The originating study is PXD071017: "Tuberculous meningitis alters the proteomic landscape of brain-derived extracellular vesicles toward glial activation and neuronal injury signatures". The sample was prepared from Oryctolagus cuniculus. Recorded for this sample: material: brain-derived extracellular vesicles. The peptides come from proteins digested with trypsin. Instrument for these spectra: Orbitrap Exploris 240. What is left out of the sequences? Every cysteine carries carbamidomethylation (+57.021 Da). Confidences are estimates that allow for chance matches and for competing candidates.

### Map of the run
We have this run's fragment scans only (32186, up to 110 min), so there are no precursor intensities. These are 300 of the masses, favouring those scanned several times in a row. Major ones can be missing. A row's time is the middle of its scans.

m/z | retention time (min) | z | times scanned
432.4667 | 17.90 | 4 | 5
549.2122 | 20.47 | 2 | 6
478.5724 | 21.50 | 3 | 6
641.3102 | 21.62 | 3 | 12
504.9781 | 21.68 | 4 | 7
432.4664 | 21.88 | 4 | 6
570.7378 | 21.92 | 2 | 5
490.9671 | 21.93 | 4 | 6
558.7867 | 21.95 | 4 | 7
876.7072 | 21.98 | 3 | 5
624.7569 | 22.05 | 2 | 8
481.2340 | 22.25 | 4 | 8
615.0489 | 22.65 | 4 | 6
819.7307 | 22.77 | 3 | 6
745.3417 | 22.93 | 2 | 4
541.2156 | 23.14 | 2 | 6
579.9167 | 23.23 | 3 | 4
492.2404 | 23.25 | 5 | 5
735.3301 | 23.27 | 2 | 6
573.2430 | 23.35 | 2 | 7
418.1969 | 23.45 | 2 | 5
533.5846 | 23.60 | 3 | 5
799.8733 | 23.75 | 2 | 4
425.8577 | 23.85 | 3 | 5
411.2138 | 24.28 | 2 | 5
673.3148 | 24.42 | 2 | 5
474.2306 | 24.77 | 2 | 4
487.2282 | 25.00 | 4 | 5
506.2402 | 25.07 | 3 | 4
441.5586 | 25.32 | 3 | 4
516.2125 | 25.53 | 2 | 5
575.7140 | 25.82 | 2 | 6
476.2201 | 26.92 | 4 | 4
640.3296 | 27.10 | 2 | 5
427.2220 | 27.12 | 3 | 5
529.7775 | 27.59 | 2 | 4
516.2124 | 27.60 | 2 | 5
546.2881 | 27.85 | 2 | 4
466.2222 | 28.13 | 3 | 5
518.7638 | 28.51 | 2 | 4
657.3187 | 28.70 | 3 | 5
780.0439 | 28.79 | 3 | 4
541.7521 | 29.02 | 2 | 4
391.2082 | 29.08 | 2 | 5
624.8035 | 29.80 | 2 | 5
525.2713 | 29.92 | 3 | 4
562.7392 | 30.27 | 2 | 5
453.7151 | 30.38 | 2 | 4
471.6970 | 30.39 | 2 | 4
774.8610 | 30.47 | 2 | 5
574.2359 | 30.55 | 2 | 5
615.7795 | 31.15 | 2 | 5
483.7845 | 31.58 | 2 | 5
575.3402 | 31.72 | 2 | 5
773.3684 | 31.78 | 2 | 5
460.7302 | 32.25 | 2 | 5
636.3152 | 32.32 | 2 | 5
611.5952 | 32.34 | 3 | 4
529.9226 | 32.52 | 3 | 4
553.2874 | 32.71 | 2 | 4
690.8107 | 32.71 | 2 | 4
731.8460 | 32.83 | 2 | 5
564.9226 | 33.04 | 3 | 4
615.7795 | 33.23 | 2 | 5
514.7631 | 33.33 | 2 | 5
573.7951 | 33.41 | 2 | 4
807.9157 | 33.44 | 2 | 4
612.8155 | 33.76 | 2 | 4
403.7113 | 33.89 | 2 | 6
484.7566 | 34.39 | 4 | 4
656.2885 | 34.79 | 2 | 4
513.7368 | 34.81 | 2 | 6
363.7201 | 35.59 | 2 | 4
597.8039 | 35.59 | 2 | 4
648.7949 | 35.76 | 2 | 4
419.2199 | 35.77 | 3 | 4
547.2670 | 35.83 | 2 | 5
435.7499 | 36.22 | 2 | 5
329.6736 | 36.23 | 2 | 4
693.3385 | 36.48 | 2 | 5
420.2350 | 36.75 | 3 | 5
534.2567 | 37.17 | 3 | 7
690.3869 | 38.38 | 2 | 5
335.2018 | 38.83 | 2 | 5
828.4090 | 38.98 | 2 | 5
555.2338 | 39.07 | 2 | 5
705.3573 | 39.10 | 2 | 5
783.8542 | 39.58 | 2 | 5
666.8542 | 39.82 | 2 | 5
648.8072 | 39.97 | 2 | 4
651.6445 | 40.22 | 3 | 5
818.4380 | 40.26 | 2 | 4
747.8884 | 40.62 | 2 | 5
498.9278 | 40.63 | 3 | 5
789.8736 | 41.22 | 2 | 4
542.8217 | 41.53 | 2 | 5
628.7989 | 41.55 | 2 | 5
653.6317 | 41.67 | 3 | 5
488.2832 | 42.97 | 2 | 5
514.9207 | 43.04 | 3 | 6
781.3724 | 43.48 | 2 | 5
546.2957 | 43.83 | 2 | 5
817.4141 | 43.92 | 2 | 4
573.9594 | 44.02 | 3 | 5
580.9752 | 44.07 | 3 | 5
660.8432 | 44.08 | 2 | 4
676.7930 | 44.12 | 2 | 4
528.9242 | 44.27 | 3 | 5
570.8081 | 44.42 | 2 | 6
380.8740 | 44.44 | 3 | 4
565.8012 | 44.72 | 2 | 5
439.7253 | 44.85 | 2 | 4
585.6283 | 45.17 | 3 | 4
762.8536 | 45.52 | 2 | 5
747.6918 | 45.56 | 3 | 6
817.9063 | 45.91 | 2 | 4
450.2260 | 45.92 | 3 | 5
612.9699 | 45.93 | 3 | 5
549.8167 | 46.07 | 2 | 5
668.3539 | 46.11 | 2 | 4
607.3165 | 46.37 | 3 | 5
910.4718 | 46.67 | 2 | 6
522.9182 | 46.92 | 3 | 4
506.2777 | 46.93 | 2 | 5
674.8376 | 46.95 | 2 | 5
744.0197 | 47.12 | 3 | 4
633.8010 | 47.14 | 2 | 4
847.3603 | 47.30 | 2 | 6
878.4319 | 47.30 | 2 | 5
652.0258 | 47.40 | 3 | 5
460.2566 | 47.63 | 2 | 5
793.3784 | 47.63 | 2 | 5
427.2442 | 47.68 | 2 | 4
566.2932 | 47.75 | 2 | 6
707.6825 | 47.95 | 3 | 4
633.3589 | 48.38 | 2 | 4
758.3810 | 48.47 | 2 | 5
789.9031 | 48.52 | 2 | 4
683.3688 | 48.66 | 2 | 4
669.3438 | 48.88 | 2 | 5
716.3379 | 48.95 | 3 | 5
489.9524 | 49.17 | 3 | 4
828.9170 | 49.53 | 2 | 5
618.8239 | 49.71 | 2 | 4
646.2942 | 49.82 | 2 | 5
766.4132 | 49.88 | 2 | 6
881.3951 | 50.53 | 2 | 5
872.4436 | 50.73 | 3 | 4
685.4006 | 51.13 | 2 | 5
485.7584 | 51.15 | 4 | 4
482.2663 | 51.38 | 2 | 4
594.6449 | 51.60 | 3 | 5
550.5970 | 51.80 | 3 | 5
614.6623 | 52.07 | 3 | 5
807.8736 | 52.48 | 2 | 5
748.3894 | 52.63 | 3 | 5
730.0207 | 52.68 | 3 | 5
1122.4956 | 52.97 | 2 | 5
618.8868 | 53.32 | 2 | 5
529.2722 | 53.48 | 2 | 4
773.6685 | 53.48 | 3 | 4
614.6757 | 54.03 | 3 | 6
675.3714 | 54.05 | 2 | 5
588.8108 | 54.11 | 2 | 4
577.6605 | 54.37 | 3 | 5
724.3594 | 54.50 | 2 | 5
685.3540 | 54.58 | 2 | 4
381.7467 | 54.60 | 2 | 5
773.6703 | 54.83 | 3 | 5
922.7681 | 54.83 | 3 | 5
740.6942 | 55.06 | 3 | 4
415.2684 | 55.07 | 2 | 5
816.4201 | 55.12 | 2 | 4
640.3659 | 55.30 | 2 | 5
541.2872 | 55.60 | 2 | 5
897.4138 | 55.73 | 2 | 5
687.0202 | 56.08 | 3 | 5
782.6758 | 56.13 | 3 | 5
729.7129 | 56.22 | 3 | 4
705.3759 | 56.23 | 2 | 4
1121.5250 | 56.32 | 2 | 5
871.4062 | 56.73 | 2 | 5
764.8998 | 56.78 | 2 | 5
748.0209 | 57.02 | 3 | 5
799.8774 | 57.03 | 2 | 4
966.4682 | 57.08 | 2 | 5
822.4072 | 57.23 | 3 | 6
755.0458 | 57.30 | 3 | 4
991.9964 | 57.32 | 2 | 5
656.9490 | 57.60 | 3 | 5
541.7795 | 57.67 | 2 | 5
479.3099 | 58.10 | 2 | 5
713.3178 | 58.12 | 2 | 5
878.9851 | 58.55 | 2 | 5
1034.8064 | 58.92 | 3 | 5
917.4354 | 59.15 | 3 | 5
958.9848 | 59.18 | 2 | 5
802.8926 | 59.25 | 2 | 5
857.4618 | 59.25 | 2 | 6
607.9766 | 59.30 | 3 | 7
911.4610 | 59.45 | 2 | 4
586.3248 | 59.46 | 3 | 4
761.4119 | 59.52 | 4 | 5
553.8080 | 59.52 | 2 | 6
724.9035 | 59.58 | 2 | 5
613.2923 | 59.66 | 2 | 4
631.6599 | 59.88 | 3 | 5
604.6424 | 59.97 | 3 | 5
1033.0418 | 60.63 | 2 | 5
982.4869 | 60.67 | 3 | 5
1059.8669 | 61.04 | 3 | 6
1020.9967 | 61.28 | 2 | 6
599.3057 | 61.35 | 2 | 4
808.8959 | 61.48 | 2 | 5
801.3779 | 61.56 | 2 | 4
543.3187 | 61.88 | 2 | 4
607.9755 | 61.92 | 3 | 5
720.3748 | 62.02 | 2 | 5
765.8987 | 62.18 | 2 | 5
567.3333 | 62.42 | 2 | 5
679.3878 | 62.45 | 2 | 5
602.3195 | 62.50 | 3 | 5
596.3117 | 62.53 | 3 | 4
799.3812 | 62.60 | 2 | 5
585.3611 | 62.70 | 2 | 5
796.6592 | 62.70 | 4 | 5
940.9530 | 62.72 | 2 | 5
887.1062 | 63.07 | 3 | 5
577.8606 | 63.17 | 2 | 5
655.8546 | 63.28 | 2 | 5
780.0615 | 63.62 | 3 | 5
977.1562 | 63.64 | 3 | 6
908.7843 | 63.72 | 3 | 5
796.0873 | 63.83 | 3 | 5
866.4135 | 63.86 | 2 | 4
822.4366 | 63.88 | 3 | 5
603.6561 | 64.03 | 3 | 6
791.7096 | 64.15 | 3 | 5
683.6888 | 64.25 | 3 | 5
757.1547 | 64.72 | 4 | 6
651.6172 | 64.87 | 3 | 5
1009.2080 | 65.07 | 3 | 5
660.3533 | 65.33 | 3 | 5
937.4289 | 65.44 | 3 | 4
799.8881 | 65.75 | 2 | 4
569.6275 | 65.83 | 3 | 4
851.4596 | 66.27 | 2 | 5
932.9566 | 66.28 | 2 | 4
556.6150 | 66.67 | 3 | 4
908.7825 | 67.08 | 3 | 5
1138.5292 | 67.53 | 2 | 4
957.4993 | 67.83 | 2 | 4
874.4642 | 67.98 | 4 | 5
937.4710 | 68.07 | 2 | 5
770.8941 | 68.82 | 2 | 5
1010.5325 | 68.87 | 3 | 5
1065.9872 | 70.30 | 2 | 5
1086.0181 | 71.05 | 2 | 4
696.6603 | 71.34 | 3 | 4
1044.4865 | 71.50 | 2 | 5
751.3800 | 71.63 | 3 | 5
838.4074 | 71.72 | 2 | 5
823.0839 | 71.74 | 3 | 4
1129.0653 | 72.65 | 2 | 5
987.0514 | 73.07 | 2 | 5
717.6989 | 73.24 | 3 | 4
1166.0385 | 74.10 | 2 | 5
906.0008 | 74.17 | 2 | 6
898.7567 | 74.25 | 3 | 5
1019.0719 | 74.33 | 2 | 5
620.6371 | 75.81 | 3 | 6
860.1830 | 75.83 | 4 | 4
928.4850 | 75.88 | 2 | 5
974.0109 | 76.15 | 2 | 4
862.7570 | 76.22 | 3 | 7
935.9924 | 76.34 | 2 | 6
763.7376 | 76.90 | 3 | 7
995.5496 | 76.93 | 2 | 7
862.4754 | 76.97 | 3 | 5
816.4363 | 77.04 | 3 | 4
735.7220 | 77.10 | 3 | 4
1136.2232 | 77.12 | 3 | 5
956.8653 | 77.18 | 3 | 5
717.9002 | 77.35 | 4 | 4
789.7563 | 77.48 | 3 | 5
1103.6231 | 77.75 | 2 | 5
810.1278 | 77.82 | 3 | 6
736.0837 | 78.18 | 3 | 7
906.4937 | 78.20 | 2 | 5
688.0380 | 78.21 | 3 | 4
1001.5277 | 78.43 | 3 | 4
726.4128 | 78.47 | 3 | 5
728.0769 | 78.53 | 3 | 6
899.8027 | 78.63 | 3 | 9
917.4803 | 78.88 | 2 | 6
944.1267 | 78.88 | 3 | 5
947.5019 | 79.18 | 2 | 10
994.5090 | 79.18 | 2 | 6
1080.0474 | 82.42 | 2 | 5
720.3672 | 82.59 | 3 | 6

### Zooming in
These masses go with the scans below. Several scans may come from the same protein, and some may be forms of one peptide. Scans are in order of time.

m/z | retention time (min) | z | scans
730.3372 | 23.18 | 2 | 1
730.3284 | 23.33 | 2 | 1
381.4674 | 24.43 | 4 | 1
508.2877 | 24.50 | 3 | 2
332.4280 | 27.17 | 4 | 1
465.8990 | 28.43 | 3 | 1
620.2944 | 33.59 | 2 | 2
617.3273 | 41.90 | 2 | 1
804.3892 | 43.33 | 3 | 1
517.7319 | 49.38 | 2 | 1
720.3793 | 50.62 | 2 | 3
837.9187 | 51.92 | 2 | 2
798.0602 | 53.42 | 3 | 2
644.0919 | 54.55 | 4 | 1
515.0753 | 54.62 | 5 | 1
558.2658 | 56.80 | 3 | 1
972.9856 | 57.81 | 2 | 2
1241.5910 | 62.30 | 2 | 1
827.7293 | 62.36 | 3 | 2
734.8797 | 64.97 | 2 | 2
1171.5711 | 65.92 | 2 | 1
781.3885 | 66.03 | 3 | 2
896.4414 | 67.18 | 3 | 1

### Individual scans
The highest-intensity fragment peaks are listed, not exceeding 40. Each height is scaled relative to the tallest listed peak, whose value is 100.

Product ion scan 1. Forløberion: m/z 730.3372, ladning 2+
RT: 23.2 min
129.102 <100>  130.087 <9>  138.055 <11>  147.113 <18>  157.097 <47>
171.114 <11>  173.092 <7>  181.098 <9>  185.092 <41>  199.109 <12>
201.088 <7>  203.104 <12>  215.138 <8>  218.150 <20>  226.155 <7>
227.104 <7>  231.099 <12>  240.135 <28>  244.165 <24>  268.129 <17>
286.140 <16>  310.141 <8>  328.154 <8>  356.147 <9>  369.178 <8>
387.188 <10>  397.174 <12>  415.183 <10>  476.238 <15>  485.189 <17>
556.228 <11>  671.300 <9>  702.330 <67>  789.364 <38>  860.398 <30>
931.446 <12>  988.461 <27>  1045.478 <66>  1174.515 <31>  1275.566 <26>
Potential peptides: {"SPTEGGAASPEEEAK": "90%"}
From: Neurofilament heavy chain (NEFH, G1SL24)
Ion assignments: 129.102 is y1-H2O | 702.330 is y6 | 1045.478 is y11 | 157.097 is a2 | 185.092 is b2 | 789.364 is y7 | 1174.515 is y12 | 860.398 is y8 | 988.461 is y10 | 1275.566 is y13 | 218.150 is y2 | 147.113 is y1 | 268.129 is b3-H2O | 485.189 is int. PEEE | 286.140 is b3 | 476.238 is y4 | 931.446 is y9 | 199.109 is int. PT | 397.174 is b4-H2O | 203.104 is int. TE-CO | 231.099 is int. TE | 171.114 is int. PT-CO | 556.228 is int. PEEEA | 387.188 is a4 | 415.183 is b4 | 356.147 is int. PEE | 130.087 is y1-NH3 | 671.300 is b8 | 181.098 is int. PT-H2O | 173.092 is int. EA-CO | 227.104 is int. PE | 201.088 is int. EA

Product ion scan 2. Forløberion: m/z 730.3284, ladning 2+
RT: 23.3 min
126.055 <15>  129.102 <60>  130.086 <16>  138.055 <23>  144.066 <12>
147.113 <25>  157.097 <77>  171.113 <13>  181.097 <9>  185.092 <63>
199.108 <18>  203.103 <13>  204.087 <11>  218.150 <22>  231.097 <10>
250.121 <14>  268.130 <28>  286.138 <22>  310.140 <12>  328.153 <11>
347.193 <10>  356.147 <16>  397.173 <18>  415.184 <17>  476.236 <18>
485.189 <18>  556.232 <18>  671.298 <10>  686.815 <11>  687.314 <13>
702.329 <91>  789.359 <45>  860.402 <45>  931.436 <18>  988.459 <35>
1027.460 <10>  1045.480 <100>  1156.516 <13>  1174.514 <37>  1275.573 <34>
Same precursor as scan 1 and at about the same time. Shared peaks include scan 1's y6, y7, y8, y9, y10, y11, y12 and y13.
Potential peptides: {"SPTEGGAASPEEEAK": "99%"}
From: Neurofilament heavy chain (NEFH, G1SL24)
Ion assignments: 1045.480 is y11 | 702.329 is y6 | 157.097 is a2 | 185.092 is b2 | 129.102 is y1-H2O | 789.359 is y7 | 860.402 is y8 | 1174.514 is y12 | 988.459 is y10 | 1275.573 is y13 | 268.130 is b3-H2O | 147.113 is y1 | 286.138 is b3 | 218.150 is y2 | 199.108 is int. PT | 485.189 is int. PEEE | 397.173 is b4-H2O | 931.436 is y9 | 476.236 is y4 | 415.184 is b4 | 356.147 is int. PEE | 130.086 is y1-NH3 | 687.314 is y14++ iso1 | 171.113 is int. PT-CO | 203.103 is int. TE-CO | 1156.516 is y12-H2O | 310.140 is int. PTE-H2O | 686.815 is y14++ | 328.153 is int. PTE | 231.097 is int. TE | 347.193 is y3 | 671.298 is b8 | 1027.460 is y11-H2O | 181.097 is int. PT-H2O

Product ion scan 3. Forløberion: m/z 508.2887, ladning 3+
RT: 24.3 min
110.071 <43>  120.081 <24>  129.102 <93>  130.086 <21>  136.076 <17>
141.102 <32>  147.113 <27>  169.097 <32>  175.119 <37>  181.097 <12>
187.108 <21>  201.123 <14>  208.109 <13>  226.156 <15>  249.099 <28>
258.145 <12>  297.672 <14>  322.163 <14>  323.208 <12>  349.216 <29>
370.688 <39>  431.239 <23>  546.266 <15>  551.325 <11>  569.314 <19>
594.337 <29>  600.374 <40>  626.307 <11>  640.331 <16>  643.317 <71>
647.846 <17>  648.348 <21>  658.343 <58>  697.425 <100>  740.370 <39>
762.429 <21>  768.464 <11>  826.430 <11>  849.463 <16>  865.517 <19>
Potential peptides: {"KVEETAPAPPKVEK": "90%"}
From: Neurofilament heavy chain (NEFH, G1SL24)
Ion assignments: 697.425 is y6 | 129.102 is y1-H2O | 658.343 is b6 | 600.374 is y5 | 349.216 is y6++ | 147.113 is y1 | 648.348 is y12++ | 130.086 is y1-NH3 | 865.517 is y8 | 640.331 is b6-H2O | 258.145 is y2-H2O | 323.208 is int. PPK | 826.430 is b8 | 768.464 is y7

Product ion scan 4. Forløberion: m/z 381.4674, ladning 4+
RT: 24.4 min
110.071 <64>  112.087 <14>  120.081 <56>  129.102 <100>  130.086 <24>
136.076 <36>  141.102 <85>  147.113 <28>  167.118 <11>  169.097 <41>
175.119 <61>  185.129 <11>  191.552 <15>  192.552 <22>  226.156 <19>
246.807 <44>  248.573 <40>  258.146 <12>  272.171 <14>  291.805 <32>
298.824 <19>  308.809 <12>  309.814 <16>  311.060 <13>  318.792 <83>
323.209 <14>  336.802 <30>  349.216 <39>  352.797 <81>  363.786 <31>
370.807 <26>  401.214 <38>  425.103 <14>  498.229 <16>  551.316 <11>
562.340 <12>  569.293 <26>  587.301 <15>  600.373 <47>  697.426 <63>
The same neutral mass as scan 3, in a different charge state and at about the same time. Recurring here: that scan's y1, y5, y6 and y6++.
Potential peptides: {"KVEETAPAPPKVEK": "90%"}
From: Neurofilament heavy chain (NEFH, G1SL24)
Ion assignments: 129.102 is y1-H2O | 697.426 is y6 | 600.373 is y5 | 349.216 is y6++ | 147.113 is y1 | 569.293 is b5-H2O | 130.086 is y1-NH3 | 587.301 is b5 | 258.146 is y2-H2O

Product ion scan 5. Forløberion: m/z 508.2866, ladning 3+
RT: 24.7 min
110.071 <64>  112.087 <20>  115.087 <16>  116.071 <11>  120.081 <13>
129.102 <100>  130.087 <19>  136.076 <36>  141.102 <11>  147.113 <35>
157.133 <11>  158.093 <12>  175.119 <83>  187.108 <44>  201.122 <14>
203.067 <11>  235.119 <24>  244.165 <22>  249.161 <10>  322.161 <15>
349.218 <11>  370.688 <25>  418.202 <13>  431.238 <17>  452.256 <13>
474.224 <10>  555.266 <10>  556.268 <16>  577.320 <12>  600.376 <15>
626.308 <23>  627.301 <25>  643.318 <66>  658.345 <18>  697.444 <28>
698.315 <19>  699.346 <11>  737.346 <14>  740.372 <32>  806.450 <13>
Same neutral mass as scan 4, in a different charge state and at about the same time. Recurring here: scan 4's y1, y5 and y6++.
Potential peptides: {"KVEETAPAPPKVEK": "90%"}
From: Neurofilament heavy chain (NEFH, G1SL24)
Ion assignments: 129.102 is y1-H2O | 147.113 is y1 | 235.119 is b4-NH3++ | 130.087 is y1-NH3 | 658.345 is b6 | 600.376 is y5 | 349.218 is y6++

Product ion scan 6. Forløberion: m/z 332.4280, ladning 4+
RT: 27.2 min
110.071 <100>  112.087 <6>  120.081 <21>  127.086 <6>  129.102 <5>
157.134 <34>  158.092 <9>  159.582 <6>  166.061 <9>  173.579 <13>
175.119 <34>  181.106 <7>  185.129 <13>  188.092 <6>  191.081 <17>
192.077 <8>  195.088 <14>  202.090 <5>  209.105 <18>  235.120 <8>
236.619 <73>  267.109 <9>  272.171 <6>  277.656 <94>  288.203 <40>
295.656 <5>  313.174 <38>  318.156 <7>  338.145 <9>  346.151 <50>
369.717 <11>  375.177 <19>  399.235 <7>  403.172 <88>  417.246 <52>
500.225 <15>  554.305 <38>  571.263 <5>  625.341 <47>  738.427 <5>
Potential peptides: {"EPHGPALAHELR": "99%"}
From: Methanethiol oxidase (SELENBP1, A0A5F9D1J7)
Ion assignments: 110.071 is immonium H | 277.656 is y4++ | 403.172 is b4-H2O | 417.246 is y3 | 346.151 is b3-H2O | 625.341 is y5 | 288.203 is y2 | 554.305 is y4 | 313.174 is y5++ | 157.134 is int. AL-CO | 175.119 is y1 | 209.105 is int. AH | 500.225 is b5-H2O | 195.088 is int. HG | 173.579 is b3-H2O++ | 185.129 is int. AL | 369.717 is y6++ | 267.109 is int. HE | 338.145 is int. AHE | 158.092 is y1-NH3 | 235.120 is int. PH | 181.106 is int. AH-CO | 399.235 is y3-H2O | 112.087 is immonium R-NH3 | 571.263 is b6-H2O | 202.090 is b4-H2O++ | 738.427 is y6

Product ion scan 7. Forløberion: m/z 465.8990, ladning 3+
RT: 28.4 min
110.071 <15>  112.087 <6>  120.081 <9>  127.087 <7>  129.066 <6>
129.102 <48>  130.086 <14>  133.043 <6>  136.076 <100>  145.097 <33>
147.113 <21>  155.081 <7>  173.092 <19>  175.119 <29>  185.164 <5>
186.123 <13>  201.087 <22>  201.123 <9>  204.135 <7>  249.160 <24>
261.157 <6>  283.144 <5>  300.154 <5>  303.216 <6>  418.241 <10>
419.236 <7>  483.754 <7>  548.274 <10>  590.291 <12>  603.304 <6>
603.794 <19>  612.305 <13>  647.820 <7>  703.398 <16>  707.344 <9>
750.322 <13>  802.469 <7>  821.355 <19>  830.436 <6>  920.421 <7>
Potential peptides: {"TAQEEITEYRR": "99%"}
From: Neurofilament heavy chain (NEFH, G1SL24)
Ion assignments: 136.076 is immonium Y | 145.097 is a2 | 175.119 is y1 | 173.092 is b2 | 603.794 is y9-NH3++ | 612.305 is y9++ | 548.274 is y8++ | 707.344 is y5-NH3 | 419.236 is y6++ | 155.081 is b2-H2O | 647.820 is y10++ | 483.754 is y7++ | 112.087 is immonium R-NH3 | 603.304 is y9-H2O++
Another precursor seems to contribute: YLAEVACGDDRK/3 at m/z 466.22, with 147.113 is y1 | 303.216 is y2 | 418.241 is y3 | 590.291 is y5 | 750.322 is y6 | 821.355 is y7 | 920.421 is y8

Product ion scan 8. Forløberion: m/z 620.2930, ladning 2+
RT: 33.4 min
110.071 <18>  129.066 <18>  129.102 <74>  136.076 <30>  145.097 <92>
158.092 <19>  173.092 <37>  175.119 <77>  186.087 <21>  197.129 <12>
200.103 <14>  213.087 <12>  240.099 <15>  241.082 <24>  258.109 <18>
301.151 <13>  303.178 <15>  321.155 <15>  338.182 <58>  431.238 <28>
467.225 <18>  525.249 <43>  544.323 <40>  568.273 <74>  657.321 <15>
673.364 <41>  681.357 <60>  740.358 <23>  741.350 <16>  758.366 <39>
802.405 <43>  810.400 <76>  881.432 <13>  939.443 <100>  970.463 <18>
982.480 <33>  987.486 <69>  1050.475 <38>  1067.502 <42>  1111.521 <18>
Potential peptides: {"TAQEEITEYR": "99%"}
From: Neurofilament heavy chain (NEFH, G1SL24)
Ion assignments: 939.443 is y7 | 145.097 is a2 | 175.119 is y1 | 810.400 is y6 | 568.273 is y4 | 681.357 is y5 | 338.182 is y2 | 525.249 is y8-H2O++ | 1067.502 is y8 | 1050.475 is y8-NH3 | 173.092 is b2 | 136.076 is immonium Y | 158.092 is y1-NH3 | 258.109 is int. QE | 467.225 is y3 | 240.099 is int. QE-H2O | 321.155 is y2-NH3 | 200.103 is int. AQ | 301.151 is b3

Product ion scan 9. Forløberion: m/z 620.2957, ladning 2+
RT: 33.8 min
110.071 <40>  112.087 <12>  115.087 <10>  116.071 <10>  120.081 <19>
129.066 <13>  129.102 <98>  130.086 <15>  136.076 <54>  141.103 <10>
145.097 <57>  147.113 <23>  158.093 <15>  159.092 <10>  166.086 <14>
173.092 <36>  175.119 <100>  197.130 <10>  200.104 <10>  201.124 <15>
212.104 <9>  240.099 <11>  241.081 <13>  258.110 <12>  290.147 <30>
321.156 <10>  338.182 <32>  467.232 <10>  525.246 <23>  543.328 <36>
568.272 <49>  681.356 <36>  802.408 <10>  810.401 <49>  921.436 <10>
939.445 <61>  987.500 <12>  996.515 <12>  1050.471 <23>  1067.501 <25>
The same precursor as scan 8 and at about the same time. Shared peaks include that scan's y1, y2, y3, y4, y5, y6, y7 and y8.
Potential peptides: {"TAQEEITEYR": "99%"}
From: Neurofilament heavy chain (NEFH, G1SL24)
Ion assignments: 175.119 is y1 | 939.445 is y7 | 145.097 is a2 | 136.076 is immonium Y | 810.401 is y6 | 568.272 is y4 | 681.356 is y5 | 173.092 is b2 | 338.182 is y2 | 1067.501 is y8 | 1050.471 is y8-NH3 | 525.246 is y8-H2O++ | 158.093 is y1-NH3 | 112.087 is immonium R-NH3 | 258.110 is int. QE | 240.099 is int. QE-H2O | 467.232 is y3 | 321.156 is y2-NH3 | 200.104 is int. AQ | 921.436 is y7-H2O

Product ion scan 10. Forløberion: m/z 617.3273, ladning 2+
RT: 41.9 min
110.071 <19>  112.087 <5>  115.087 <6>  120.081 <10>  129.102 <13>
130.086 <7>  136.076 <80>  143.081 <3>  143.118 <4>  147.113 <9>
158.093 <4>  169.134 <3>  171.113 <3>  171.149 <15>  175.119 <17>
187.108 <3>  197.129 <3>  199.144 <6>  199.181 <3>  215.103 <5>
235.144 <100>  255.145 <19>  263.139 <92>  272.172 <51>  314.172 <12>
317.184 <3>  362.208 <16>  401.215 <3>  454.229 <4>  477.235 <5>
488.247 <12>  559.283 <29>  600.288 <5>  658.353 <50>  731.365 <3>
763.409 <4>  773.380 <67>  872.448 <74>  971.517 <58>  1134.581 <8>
Potential peptides: {"VYVVDVASEPR": "99%"}
From: Methanethiol oxidase (SELENBP1, A0A5F9D1J7)
Ion assignments: 235.144 is a2 | 263.139 is b2 | 136.076 is immonium Y | 872.448 is y8 | 773.380 is y7 | 971.517 is y9 | 272.172 is y2 | 658.353 is y6 | 559.283 is y5 | 255.145 is y2-NH3 | 175.119 is y1 | 362.208 is b3 | 171.149 is int. VV-CO | 314.172 is int. VVD | 488.247 is y4 | 1134.581 is y10 | 199.144 is int. VV | 215.103 is int. VD | 112.087 is immonium R-NH3 | 477.235 is int. YVVD | 158.093 is y1-NH3 | 143.118 is int. VA-CO | 187.108 is int. VD-CO | 171.113 is int. VA | 401.215 is y3

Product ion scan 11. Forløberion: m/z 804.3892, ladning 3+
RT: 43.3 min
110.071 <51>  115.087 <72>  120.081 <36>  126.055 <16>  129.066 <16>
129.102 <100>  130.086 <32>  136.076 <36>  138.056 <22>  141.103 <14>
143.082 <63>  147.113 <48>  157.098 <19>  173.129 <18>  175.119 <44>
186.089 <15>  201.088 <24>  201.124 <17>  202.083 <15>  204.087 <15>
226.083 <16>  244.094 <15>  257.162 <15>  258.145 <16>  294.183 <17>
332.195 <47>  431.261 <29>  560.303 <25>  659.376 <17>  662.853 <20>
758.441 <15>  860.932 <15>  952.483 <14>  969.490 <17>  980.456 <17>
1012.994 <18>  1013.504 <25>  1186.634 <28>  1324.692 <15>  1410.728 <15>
Potential peptides: unknown

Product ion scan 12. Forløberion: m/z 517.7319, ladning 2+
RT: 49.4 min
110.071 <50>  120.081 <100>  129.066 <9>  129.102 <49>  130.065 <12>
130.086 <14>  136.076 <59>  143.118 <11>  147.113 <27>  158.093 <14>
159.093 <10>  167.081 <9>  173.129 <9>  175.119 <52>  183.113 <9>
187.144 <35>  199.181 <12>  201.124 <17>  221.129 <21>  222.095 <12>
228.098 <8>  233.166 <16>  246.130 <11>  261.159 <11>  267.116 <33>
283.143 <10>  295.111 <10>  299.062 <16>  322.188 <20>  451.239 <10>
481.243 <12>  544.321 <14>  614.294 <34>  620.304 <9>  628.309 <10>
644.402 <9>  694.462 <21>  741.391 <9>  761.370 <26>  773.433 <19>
Potential peptides: {"DGTFYEFR": "99%"}
From: Nipsnap homolog 3A (NIPSNAP3A, G1SU01)
Ion assignments: 120.081 is immonium F | 136.076 is immonium Y | 175.119 is y1 | 614.294 is y4 | 761.370 is y5 | 322.188 is y2 | 158.093 is y1-NH3

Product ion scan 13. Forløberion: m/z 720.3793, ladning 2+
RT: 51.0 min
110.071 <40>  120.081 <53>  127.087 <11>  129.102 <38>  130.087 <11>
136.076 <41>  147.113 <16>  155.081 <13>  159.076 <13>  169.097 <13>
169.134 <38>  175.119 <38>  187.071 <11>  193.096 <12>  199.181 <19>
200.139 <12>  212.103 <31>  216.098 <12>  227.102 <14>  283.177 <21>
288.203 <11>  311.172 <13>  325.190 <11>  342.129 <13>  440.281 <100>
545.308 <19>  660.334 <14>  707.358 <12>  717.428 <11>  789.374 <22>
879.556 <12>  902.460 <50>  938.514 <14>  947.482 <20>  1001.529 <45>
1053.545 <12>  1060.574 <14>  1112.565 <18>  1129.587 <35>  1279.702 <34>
Potential peptides: {"GGPVQVLEDQELR": "99%"}
From: Methanethiol oxidase (SELENBP1, A0A5F9D1J7)
Ion assignments: 902.460 is y7 | 1001.529 is y8 | 175.119 is y1 | 1129.587 is y9 | 212.103 is b3 | 789.374 is y6 | 283.177 is a4 | 545.308 is y4 | 1112.565 is y9-NH3 | 660.334 is y5 | 311.172 is b4 | 325.190 is int. PVQ | 288.203 is y2

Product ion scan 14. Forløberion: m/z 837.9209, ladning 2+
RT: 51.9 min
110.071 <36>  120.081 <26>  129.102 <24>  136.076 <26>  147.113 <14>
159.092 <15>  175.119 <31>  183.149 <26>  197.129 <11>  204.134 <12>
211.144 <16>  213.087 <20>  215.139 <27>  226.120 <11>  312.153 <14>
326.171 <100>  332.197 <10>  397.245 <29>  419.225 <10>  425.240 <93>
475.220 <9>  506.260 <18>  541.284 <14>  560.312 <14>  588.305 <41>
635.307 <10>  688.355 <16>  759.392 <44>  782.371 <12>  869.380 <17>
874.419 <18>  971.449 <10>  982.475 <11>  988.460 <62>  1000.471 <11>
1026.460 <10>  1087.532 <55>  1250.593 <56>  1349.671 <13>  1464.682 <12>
Potential peptides: unknown

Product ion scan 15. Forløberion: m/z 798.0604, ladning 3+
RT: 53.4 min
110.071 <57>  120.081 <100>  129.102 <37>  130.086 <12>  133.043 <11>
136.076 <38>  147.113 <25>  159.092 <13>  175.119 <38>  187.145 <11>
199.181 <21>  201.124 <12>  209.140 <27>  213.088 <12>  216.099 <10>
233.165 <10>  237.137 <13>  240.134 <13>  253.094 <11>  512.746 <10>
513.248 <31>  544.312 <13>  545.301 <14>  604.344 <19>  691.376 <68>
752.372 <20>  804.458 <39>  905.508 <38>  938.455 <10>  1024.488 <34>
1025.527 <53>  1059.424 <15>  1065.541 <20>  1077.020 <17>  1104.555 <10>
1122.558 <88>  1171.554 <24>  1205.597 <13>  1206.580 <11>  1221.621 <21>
Potential peptides: {"FLHDPAASQGFVGCTLSSTIQR": "99%"}
From: Methanethiol oxidase (SELENBP1, A0A5F9D1J7)
Ion assignments: 120.081 is immonium F | 1122.558 is y10 | 691.376 is y6 | 110.071 is immonium H | 804.458 is y7 | 905.508 is y8 | 175.119 is y1 | 1024.488 is b10 | 513.248 is b4 | 1171.554 is b11 | 1221.621 is y11 | 1065.541 is y9 | 752.372 is b7 | 604.344 is y5 | 240.134 is int. PAA | 201.124 is int. LS | 213.088 is int. DP | 253.094 is int. HD | 133.043 is immonium C(cam) | 512.746 is b10++ | 216.099 is int. SQ | 233.165 is a2 | 1104.555 is y10-H2O

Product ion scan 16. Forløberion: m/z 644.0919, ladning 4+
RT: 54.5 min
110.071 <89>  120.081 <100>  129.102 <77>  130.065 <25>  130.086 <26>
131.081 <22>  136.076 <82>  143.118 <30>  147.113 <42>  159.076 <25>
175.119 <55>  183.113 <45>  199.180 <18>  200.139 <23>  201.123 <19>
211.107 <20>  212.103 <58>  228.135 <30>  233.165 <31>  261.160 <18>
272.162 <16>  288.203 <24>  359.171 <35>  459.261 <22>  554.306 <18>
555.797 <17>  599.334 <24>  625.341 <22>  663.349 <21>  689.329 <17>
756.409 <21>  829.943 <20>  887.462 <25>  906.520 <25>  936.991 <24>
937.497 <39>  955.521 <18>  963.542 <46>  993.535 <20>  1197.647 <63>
Potential peptides: {"LNPNFLVDFGKEPHGPALAHELR as its M+2 isotope": "85%", "LNPN[+0.9840]FLVDFGKEPHGPALAHELR as its M+1 isotope": "10%"}
The 1 Da shift has two readings: isotope or deamidation.
From: Methanethiol oxidase (SELENBP1, A0A5F9D1J7)
Ion assignments for the first candidate: 120.081 is immonium F | 110.071 is immonium H | 1197.647 is y11 | 212.103 is int. NP | 175.119 is y1 | 963.542 is y9 | 937.497 is y17++ iso1 | 359.171 is int. PNF | 233.165 is int. FL-CO | 228.135 is b2 | 906.520 is y8 | 887.462 is y16++ | 288.203 is y2 | 936.991 is y17++ | 599.334 is y11++ | 200.139 is a2 | 625.341 is y5 | 756.409 is y14++ | 829.943 is y15++ | 993.535 is y18++ | 211.107 is b2-NH3 | 261.160 is int. FL | 554.306 is y4

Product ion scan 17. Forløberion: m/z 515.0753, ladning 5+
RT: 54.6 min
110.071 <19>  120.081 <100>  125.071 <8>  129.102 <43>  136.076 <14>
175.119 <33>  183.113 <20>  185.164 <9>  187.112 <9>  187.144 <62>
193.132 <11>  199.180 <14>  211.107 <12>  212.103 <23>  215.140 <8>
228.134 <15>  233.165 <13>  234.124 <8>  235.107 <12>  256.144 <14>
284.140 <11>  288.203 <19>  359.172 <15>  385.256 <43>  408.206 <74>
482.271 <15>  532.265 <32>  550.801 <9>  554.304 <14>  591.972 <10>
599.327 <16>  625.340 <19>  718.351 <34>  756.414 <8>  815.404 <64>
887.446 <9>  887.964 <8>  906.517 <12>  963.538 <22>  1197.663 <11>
Relative to scan 6, the neutral mass is about 1244.66 Da heavier. The peaks in common include scan 6's y1, y2, y4 and y5.
Potential peptides: {"LNPNFLVDFGKEPHGPALAHELR": "99%"}
From: Methanethiol oxidase (SELENBP1, A0A5F9D1J7)
Ion assignments: 120.081 is immonium F | 175.119 is y1 | 963.538 is y9 | 110.071 is immonium H | 625.340 is y5 | 288.203 is y2 | 599.327 is y11++ | 359.172 is int. PNF | 482.271 is y9++ | 228.134 is b2 | 554.304 is y4 | 906.517 is y8 | 211.107 is b2-NH3 | 591.972 is y16+++ | 550.801 is y10++ | 756.414 is y14++

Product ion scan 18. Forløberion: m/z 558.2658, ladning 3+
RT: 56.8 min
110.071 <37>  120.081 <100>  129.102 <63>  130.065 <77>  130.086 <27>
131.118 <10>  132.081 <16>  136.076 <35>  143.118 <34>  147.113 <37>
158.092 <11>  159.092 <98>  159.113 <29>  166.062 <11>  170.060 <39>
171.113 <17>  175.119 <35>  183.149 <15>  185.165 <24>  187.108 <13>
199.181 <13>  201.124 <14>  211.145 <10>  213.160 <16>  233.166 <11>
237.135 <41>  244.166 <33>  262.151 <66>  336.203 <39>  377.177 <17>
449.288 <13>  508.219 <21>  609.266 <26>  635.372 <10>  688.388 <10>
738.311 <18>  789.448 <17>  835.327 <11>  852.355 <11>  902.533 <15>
Potential peptides: {"VHVLWWNETMDSR": "99%"}
From: Nipsnap homolog 3A (NIPSNAP3A, G1SU01)
Ion assignments: 159.092 is immonium W | 262.151 is y2 | 237.135 is b2 | 336.203 is b3 | 110.071 is immonium H | 175.119 is y1 | 609.266 is y5 | 508.219 is y4 | 738.311 is y6 | 377.177 is y3 | 449.288 is b4 | 852.355 is y7 | 158.092 is y1-NH3 | 835.327 is y7-NH3 | 635.372 is b5

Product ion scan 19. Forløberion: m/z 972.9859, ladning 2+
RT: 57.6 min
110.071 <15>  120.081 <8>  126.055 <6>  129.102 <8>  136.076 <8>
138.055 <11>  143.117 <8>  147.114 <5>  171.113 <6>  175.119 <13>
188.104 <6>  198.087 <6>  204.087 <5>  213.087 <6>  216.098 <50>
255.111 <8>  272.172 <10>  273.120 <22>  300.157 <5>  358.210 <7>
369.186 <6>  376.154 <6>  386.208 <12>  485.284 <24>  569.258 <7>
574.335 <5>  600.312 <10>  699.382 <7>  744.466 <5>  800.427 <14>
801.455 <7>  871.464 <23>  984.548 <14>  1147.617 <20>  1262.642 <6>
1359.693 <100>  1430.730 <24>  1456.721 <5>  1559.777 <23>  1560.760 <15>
Potential peptides: {"NTGIEAPDYLATVDVNPR": "99%"}
From: Methanethiol oxidase (SELENBP1, A0A5F9D1J7)
Ion assignments: 1359.693 is y12 | 216.098 is b2 | 485.284 is y4 | 1430.730 is y13 | 871.464 is y8 | 273.120 is b3 | 1147.617 is y10 | 800.427 is y7 | 984.548 is y9 | 175.119 is y1 | 386.208 is b4 | 600.312 is y5 | 272.172 is y2 | 255.111 is b3-H2O | 136.076 is immonium Y | 143.117 is int. GI-CO | 569.258 is b6-NH3 | 699.382 is y6 | 358.210 is a4 | 1262.642 is y11 | 198.087 is b2-H2O | 171.113 is int. GI | 213.087 is int. PD | 369.186 is y3-NH3 | 376.154 is int. PDY | 188.104 is a2 | 300.157 is int. GIE

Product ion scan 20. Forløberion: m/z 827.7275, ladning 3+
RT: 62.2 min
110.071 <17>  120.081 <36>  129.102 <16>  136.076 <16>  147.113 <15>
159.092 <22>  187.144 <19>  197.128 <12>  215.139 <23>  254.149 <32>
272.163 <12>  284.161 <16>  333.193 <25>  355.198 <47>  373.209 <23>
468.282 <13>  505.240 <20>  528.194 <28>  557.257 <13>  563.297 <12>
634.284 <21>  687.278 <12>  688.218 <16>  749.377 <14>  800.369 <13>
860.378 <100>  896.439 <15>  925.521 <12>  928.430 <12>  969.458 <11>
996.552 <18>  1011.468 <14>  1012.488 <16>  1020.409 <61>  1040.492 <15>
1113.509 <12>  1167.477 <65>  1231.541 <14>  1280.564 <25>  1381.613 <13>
Potential peptides: {"GTWQRPGGEAPLGYDFWYQPR": "90%"}
From: Methanethiol oxidase (SELENBP1, A0A5F9D1J7)
Ion assignments: 120.081 is immonium F | 159.092 is immonium W | 136.076 is immonium Y | 1040.492 is b10 | 896.439 is y6 | 1231.541 is y9 | 749.377 is y5 | 1011.468 is y7 | 563.297 is y4 | 969.458 is b9
Another precursor seems to contribute: ASLTLFCPEEGDWK/2 at m/z 826.88, with 147.113 is y1 | 272.163 is b3 | 333.193 is y2 | 373.209 is b4 | 505.240 is y4 | 634.284 is y5 | 860.378 is y7 | 1020.409 is y8 | 1167.477 is y9 | 1280.564 is y10 | 1381.613 is y11

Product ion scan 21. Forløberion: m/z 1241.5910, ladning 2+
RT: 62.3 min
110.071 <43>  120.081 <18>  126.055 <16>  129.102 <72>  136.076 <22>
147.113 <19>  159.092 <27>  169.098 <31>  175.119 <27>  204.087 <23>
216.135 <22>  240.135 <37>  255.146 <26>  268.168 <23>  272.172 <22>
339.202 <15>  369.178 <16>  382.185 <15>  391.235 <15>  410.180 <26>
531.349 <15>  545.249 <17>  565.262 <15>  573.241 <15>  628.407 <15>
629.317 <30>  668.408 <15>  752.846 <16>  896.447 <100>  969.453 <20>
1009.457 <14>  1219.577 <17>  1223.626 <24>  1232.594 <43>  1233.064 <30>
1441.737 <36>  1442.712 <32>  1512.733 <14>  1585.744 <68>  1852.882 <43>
Potential peptides: {"GTWQRPGGEAPLGYDFWYQPR as its M+1 isotope": "90%"}
From: Methanethiol oxidase (SELENBP1, A0A5F9D1J7)
Ion assignments: 896.447 is y6 | 1585.744 is b15 | 1232.594 is prec-NH3++ | 1852.882 is y16 | 169.098 is int. AP | 629.317 is b5 | 175.119 is y1 | 159.092 is immonium W | 255.146 is y2-NH3 | 268.168 is int. PLG | 272.172 is y2 | 136.076 is immonium Y | 969.453 is b9 | 120.081 is immonium F | 339.202 is int. APLG | 1512.733 is y12

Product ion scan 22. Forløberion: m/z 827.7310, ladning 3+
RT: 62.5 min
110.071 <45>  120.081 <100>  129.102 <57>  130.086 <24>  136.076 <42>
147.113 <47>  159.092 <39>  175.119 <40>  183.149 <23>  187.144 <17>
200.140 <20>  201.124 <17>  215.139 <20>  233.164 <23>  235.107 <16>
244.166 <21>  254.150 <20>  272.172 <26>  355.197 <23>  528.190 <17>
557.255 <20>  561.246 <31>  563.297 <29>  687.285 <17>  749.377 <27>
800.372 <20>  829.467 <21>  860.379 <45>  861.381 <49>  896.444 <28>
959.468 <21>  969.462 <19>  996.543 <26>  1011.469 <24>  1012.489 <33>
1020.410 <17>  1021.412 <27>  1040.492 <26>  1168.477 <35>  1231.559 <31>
The same precursor as scan 20 and at about the same time. Shared peaks include scan 20's b9, b10, y4, y5, y6, y7 and y9.
Potential peptides: {"GTWQRPGGEAPLGYDFWYQPR": "90%"}
From: Methanethiol oxidase (SELENBP1, A0A5F9D1J7)
Ion assignments: 120.081 is immonium F | 136.076 is immonium Y | 175.119 is y1 | 159.092 is immonium W | 1231.559 is y9 | 563.297 is y4 | 896.444 is y6 | 749.377 is y5 | 272.172 is y2 | 1040.492 is b10 | 1011.469 is y7 | 969.462 is b9

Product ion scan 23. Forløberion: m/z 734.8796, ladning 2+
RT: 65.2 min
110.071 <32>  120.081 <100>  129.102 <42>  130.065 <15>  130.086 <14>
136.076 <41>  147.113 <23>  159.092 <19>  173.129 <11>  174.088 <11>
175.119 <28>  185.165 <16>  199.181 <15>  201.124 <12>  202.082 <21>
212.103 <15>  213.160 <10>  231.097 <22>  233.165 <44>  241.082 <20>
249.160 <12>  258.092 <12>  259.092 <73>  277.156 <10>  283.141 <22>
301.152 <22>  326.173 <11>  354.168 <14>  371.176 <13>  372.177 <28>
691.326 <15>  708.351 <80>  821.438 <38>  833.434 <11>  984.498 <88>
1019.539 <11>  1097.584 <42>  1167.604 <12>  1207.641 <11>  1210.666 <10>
Potential peptides: {"EEIIYLPCIYR": "99%"}
From: Methanethiol oxidase (SELENBP1, A0A5F9D1J7)
Ion assignments: 984.498 is y7 | 708.351 is y5 | 259.092 is b2 | 1097.584 is y8 | 136.076 is immonium Y | 821.438 is y6 | 372.177 is b3 | 175.119 is y1 | 231.097 is a2 | 241.082 is b2-H2O | 691.326 is y5-NH3 | 354.168 is b3-H2O | 371.176 is int. LPC | 249.160 is int. IY-CO | 258.092 is int. PC | 1210.666 is y9 | 277.156 is int. IY

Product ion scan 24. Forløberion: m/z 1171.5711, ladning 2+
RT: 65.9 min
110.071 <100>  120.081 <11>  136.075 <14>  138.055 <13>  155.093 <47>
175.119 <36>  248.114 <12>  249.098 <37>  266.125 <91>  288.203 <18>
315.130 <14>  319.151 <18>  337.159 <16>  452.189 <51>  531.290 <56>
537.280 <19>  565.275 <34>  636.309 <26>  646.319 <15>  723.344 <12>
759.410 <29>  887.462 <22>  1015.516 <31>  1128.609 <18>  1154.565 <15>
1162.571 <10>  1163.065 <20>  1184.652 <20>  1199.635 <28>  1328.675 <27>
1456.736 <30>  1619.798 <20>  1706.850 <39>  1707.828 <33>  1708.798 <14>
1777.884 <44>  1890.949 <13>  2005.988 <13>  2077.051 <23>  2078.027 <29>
Potential peptides: {"HQADIASYQEAIQQLDNELR": "99%"}
From: Neurofilament heavy chain (NEFH, G1SL24)
Ion assignments: 110.071 is immonium H | 266.125 is b2 | 531.290 is y4 | 452.189 is b4 | 1777.884 is y15 | 1706.850 is y14 | 249.098 is b2-NH3 | 175.119 is y1 | 565.275 is b5 | 1015.516 is y8 | 1456.736 is y12 | 759.410 is y6 | 1199.635 is y10 | 1328.675 is y11 | 636.309 is b6 | 2077.051 is y18 | 887.462 is y7 | 1619.798 is y13 | 1163.065 is prec-NH3++ | 537.280 is a5 | 319.151 is b3-H2O | 1128.609 is y9 | 288.203 is y2 | 337.159 is b3 | 646.319 is y5 | 315.130 is int. QAD | 136.075 is immonium Y | 1890.949 is y16 | 2005.988 is y17 | 248.114 is b2-H2O | 723.344 is b7 | 1162.571 is prec-H2O++

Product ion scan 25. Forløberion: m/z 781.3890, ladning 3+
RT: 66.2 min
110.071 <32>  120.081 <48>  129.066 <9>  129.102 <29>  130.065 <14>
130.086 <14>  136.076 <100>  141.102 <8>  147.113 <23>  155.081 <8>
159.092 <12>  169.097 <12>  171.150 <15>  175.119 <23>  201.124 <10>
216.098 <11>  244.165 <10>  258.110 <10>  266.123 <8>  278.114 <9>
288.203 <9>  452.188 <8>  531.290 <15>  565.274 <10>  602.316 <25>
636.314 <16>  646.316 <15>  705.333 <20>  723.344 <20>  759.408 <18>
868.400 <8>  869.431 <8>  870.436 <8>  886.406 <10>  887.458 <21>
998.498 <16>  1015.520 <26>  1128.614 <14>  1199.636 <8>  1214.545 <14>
Same neutral mass as scan 24, in a different charge state and at about the same time. Shared peaks include scan 24's y2, y4, y5, y6, y7, y8, y9 and y10.
Potential peptides: {"HQADIASYQEAIQQLDNELR": "90%"}
From: Neurofilament heavy chain (NEFH, G1SL24)
Ion assignments: 136.076 is immonium Y | 110.071 is immonium H | 1015.520 is y8 | 175.119 is y1 | 887.458 is y7 | 705.333 is b7-H2O | 723.344 is b7 | 759.408 is y6 | 998.498 is y8-NH3 | 636.314 is b6 | 646.316 is y5 | 531.290 is y4 | 1214.545 is b11 | 1128.614 is y9 | 258.110 is int. QE | 886.406 is b8 | 565.274 is b5 | 288.203 is y2 | 1199.636 is y10 | 870.436 is y7-NH3 | 868.400 is b8-H2O | 266.123 is b2 | 452.188 is b4

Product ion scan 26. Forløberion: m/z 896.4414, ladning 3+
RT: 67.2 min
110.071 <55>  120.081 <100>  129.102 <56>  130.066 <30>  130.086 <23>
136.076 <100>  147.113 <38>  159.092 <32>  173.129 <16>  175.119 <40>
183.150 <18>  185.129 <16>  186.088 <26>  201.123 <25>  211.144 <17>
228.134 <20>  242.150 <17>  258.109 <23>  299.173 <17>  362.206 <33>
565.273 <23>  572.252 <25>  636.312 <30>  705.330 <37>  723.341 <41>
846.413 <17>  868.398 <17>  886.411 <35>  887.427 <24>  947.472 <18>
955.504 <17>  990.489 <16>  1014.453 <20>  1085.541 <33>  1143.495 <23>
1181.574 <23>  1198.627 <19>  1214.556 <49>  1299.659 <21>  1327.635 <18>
Potential peptides: {"HQADIASYQEAIQQLDN[+0.9840]ELRNTK as its M+1 isotope": "60%", "HQADIASYQEAIQQLDNELRN[+0.9840]TK as its M+1 isotope": "30%"}
From: Neurofilament heavy chain (NEFH, G1SL24)
Ion assignments for the first candidate: 136.076 is immonium Y | 129.102 is y1-H2O | 110.071 is immonium H | 1214.556 is b11 | 723.341 is b7 | 147.113 is y1 | 705.330 is b7-H2O | 886.411 is b8 | 362.206 is y3 | 1085.541 is y9-H2O | 636.312 is b6 | 572.252 is b10++ | 1143.495 is b10 | 130.086 is y1-NH3 | 565.273 is b5 | 258.109 is int. QE | 1014.453 is b9 | 1327.635 is b12 | 242.150 is int. IQ | 868.398 is b8-H2O | 990.489 is y8 | 185.129 is int. IA

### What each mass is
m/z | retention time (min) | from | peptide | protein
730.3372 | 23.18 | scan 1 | SPTEGGAASPEEEAK | NEFH
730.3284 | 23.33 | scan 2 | SPTEGGAASPEEEAK | NEFH
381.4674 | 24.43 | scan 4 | KVEETAPAPPKVEK | NEFH
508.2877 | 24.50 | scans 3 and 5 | KVEETAPAPPKVEK | NEFH
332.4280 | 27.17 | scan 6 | EPHGPALAHELR | SELENBP1
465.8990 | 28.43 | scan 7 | TAQEEITEYRR | NEFH
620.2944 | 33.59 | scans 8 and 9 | TAQEEITEYR | NEFH
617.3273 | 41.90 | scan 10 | VYVVDVASEPR | SELENBP1
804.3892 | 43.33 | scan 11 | no label | -
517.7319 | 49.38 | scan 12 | DGTFYEFR | NIPSNAP3A
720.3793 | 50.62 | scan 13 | GGPVQVLEDQELR | SELENBP1
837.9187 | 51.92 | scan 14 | no label | -
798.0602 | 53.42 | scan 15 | FLHDPAASQGFVGCTLSSTIQR | SELENBP1
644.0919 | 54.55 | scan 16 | LNPNFLVDFGKEPHGPALAHELR as its M+2 isotope | SELENBP1
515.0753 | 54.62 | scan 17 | LNPNFLVDFGKEPHGPALAHELR | SELENBP1
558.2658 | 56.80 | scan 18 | VHVLWWNETMDSR | NIPSNAP3A
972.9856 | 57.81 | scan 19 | NTGIEAPDYLATVDVNPR | SELENBP1
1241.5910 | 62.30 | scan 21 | GTWQRPGGEAPLGYDFWYQPR as its M+1 isotope | SELENBP1
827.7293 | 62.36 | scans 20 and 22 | GTWQRPGGEAPLGYDFWYQPR | SELENBP1
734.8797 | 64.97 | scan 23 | EEIIYLPCIYR | SELENBP1
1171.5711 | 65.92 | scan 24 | HQADIASYQEAIQQLDNELR | NEFH
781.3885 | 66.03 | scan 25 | HQADIASYQEAIQQLDNELR | NEFH
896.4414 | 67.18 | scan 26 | HQADIASYQEAIQQLDN[+0.9840]ELRNTK as its M+1 isotope (uncertain) | NEFH

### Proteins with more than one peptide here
- Scans 1, 2, 3, 4, 5, 7, 8, 9, 24, 25 and 26: 6 peptides of Neurofilament heavy chain (NEFH, G1SL24). These scans cover residues 309-319, 349-371, 487-501 and 796-809 of its 967 residues.
- Scans 6, 10, 13, 15, 16, 17, 19, 20, 21, 22 and 23: 8 peptides of Methanethiol oxidase (SELENBP1, A0A5F9D1J7). These scans cover residues 49-77, 129-139, 200-220, 280-301, 383-395 and 463-485 of its 497 residues.
- Scans 12 and 18: 2 peptides of Nipsnap homolog 3A (NIPSNAP3A, G1SU01). These scans cover residues 33-40 and 194-206 of its 247 residues.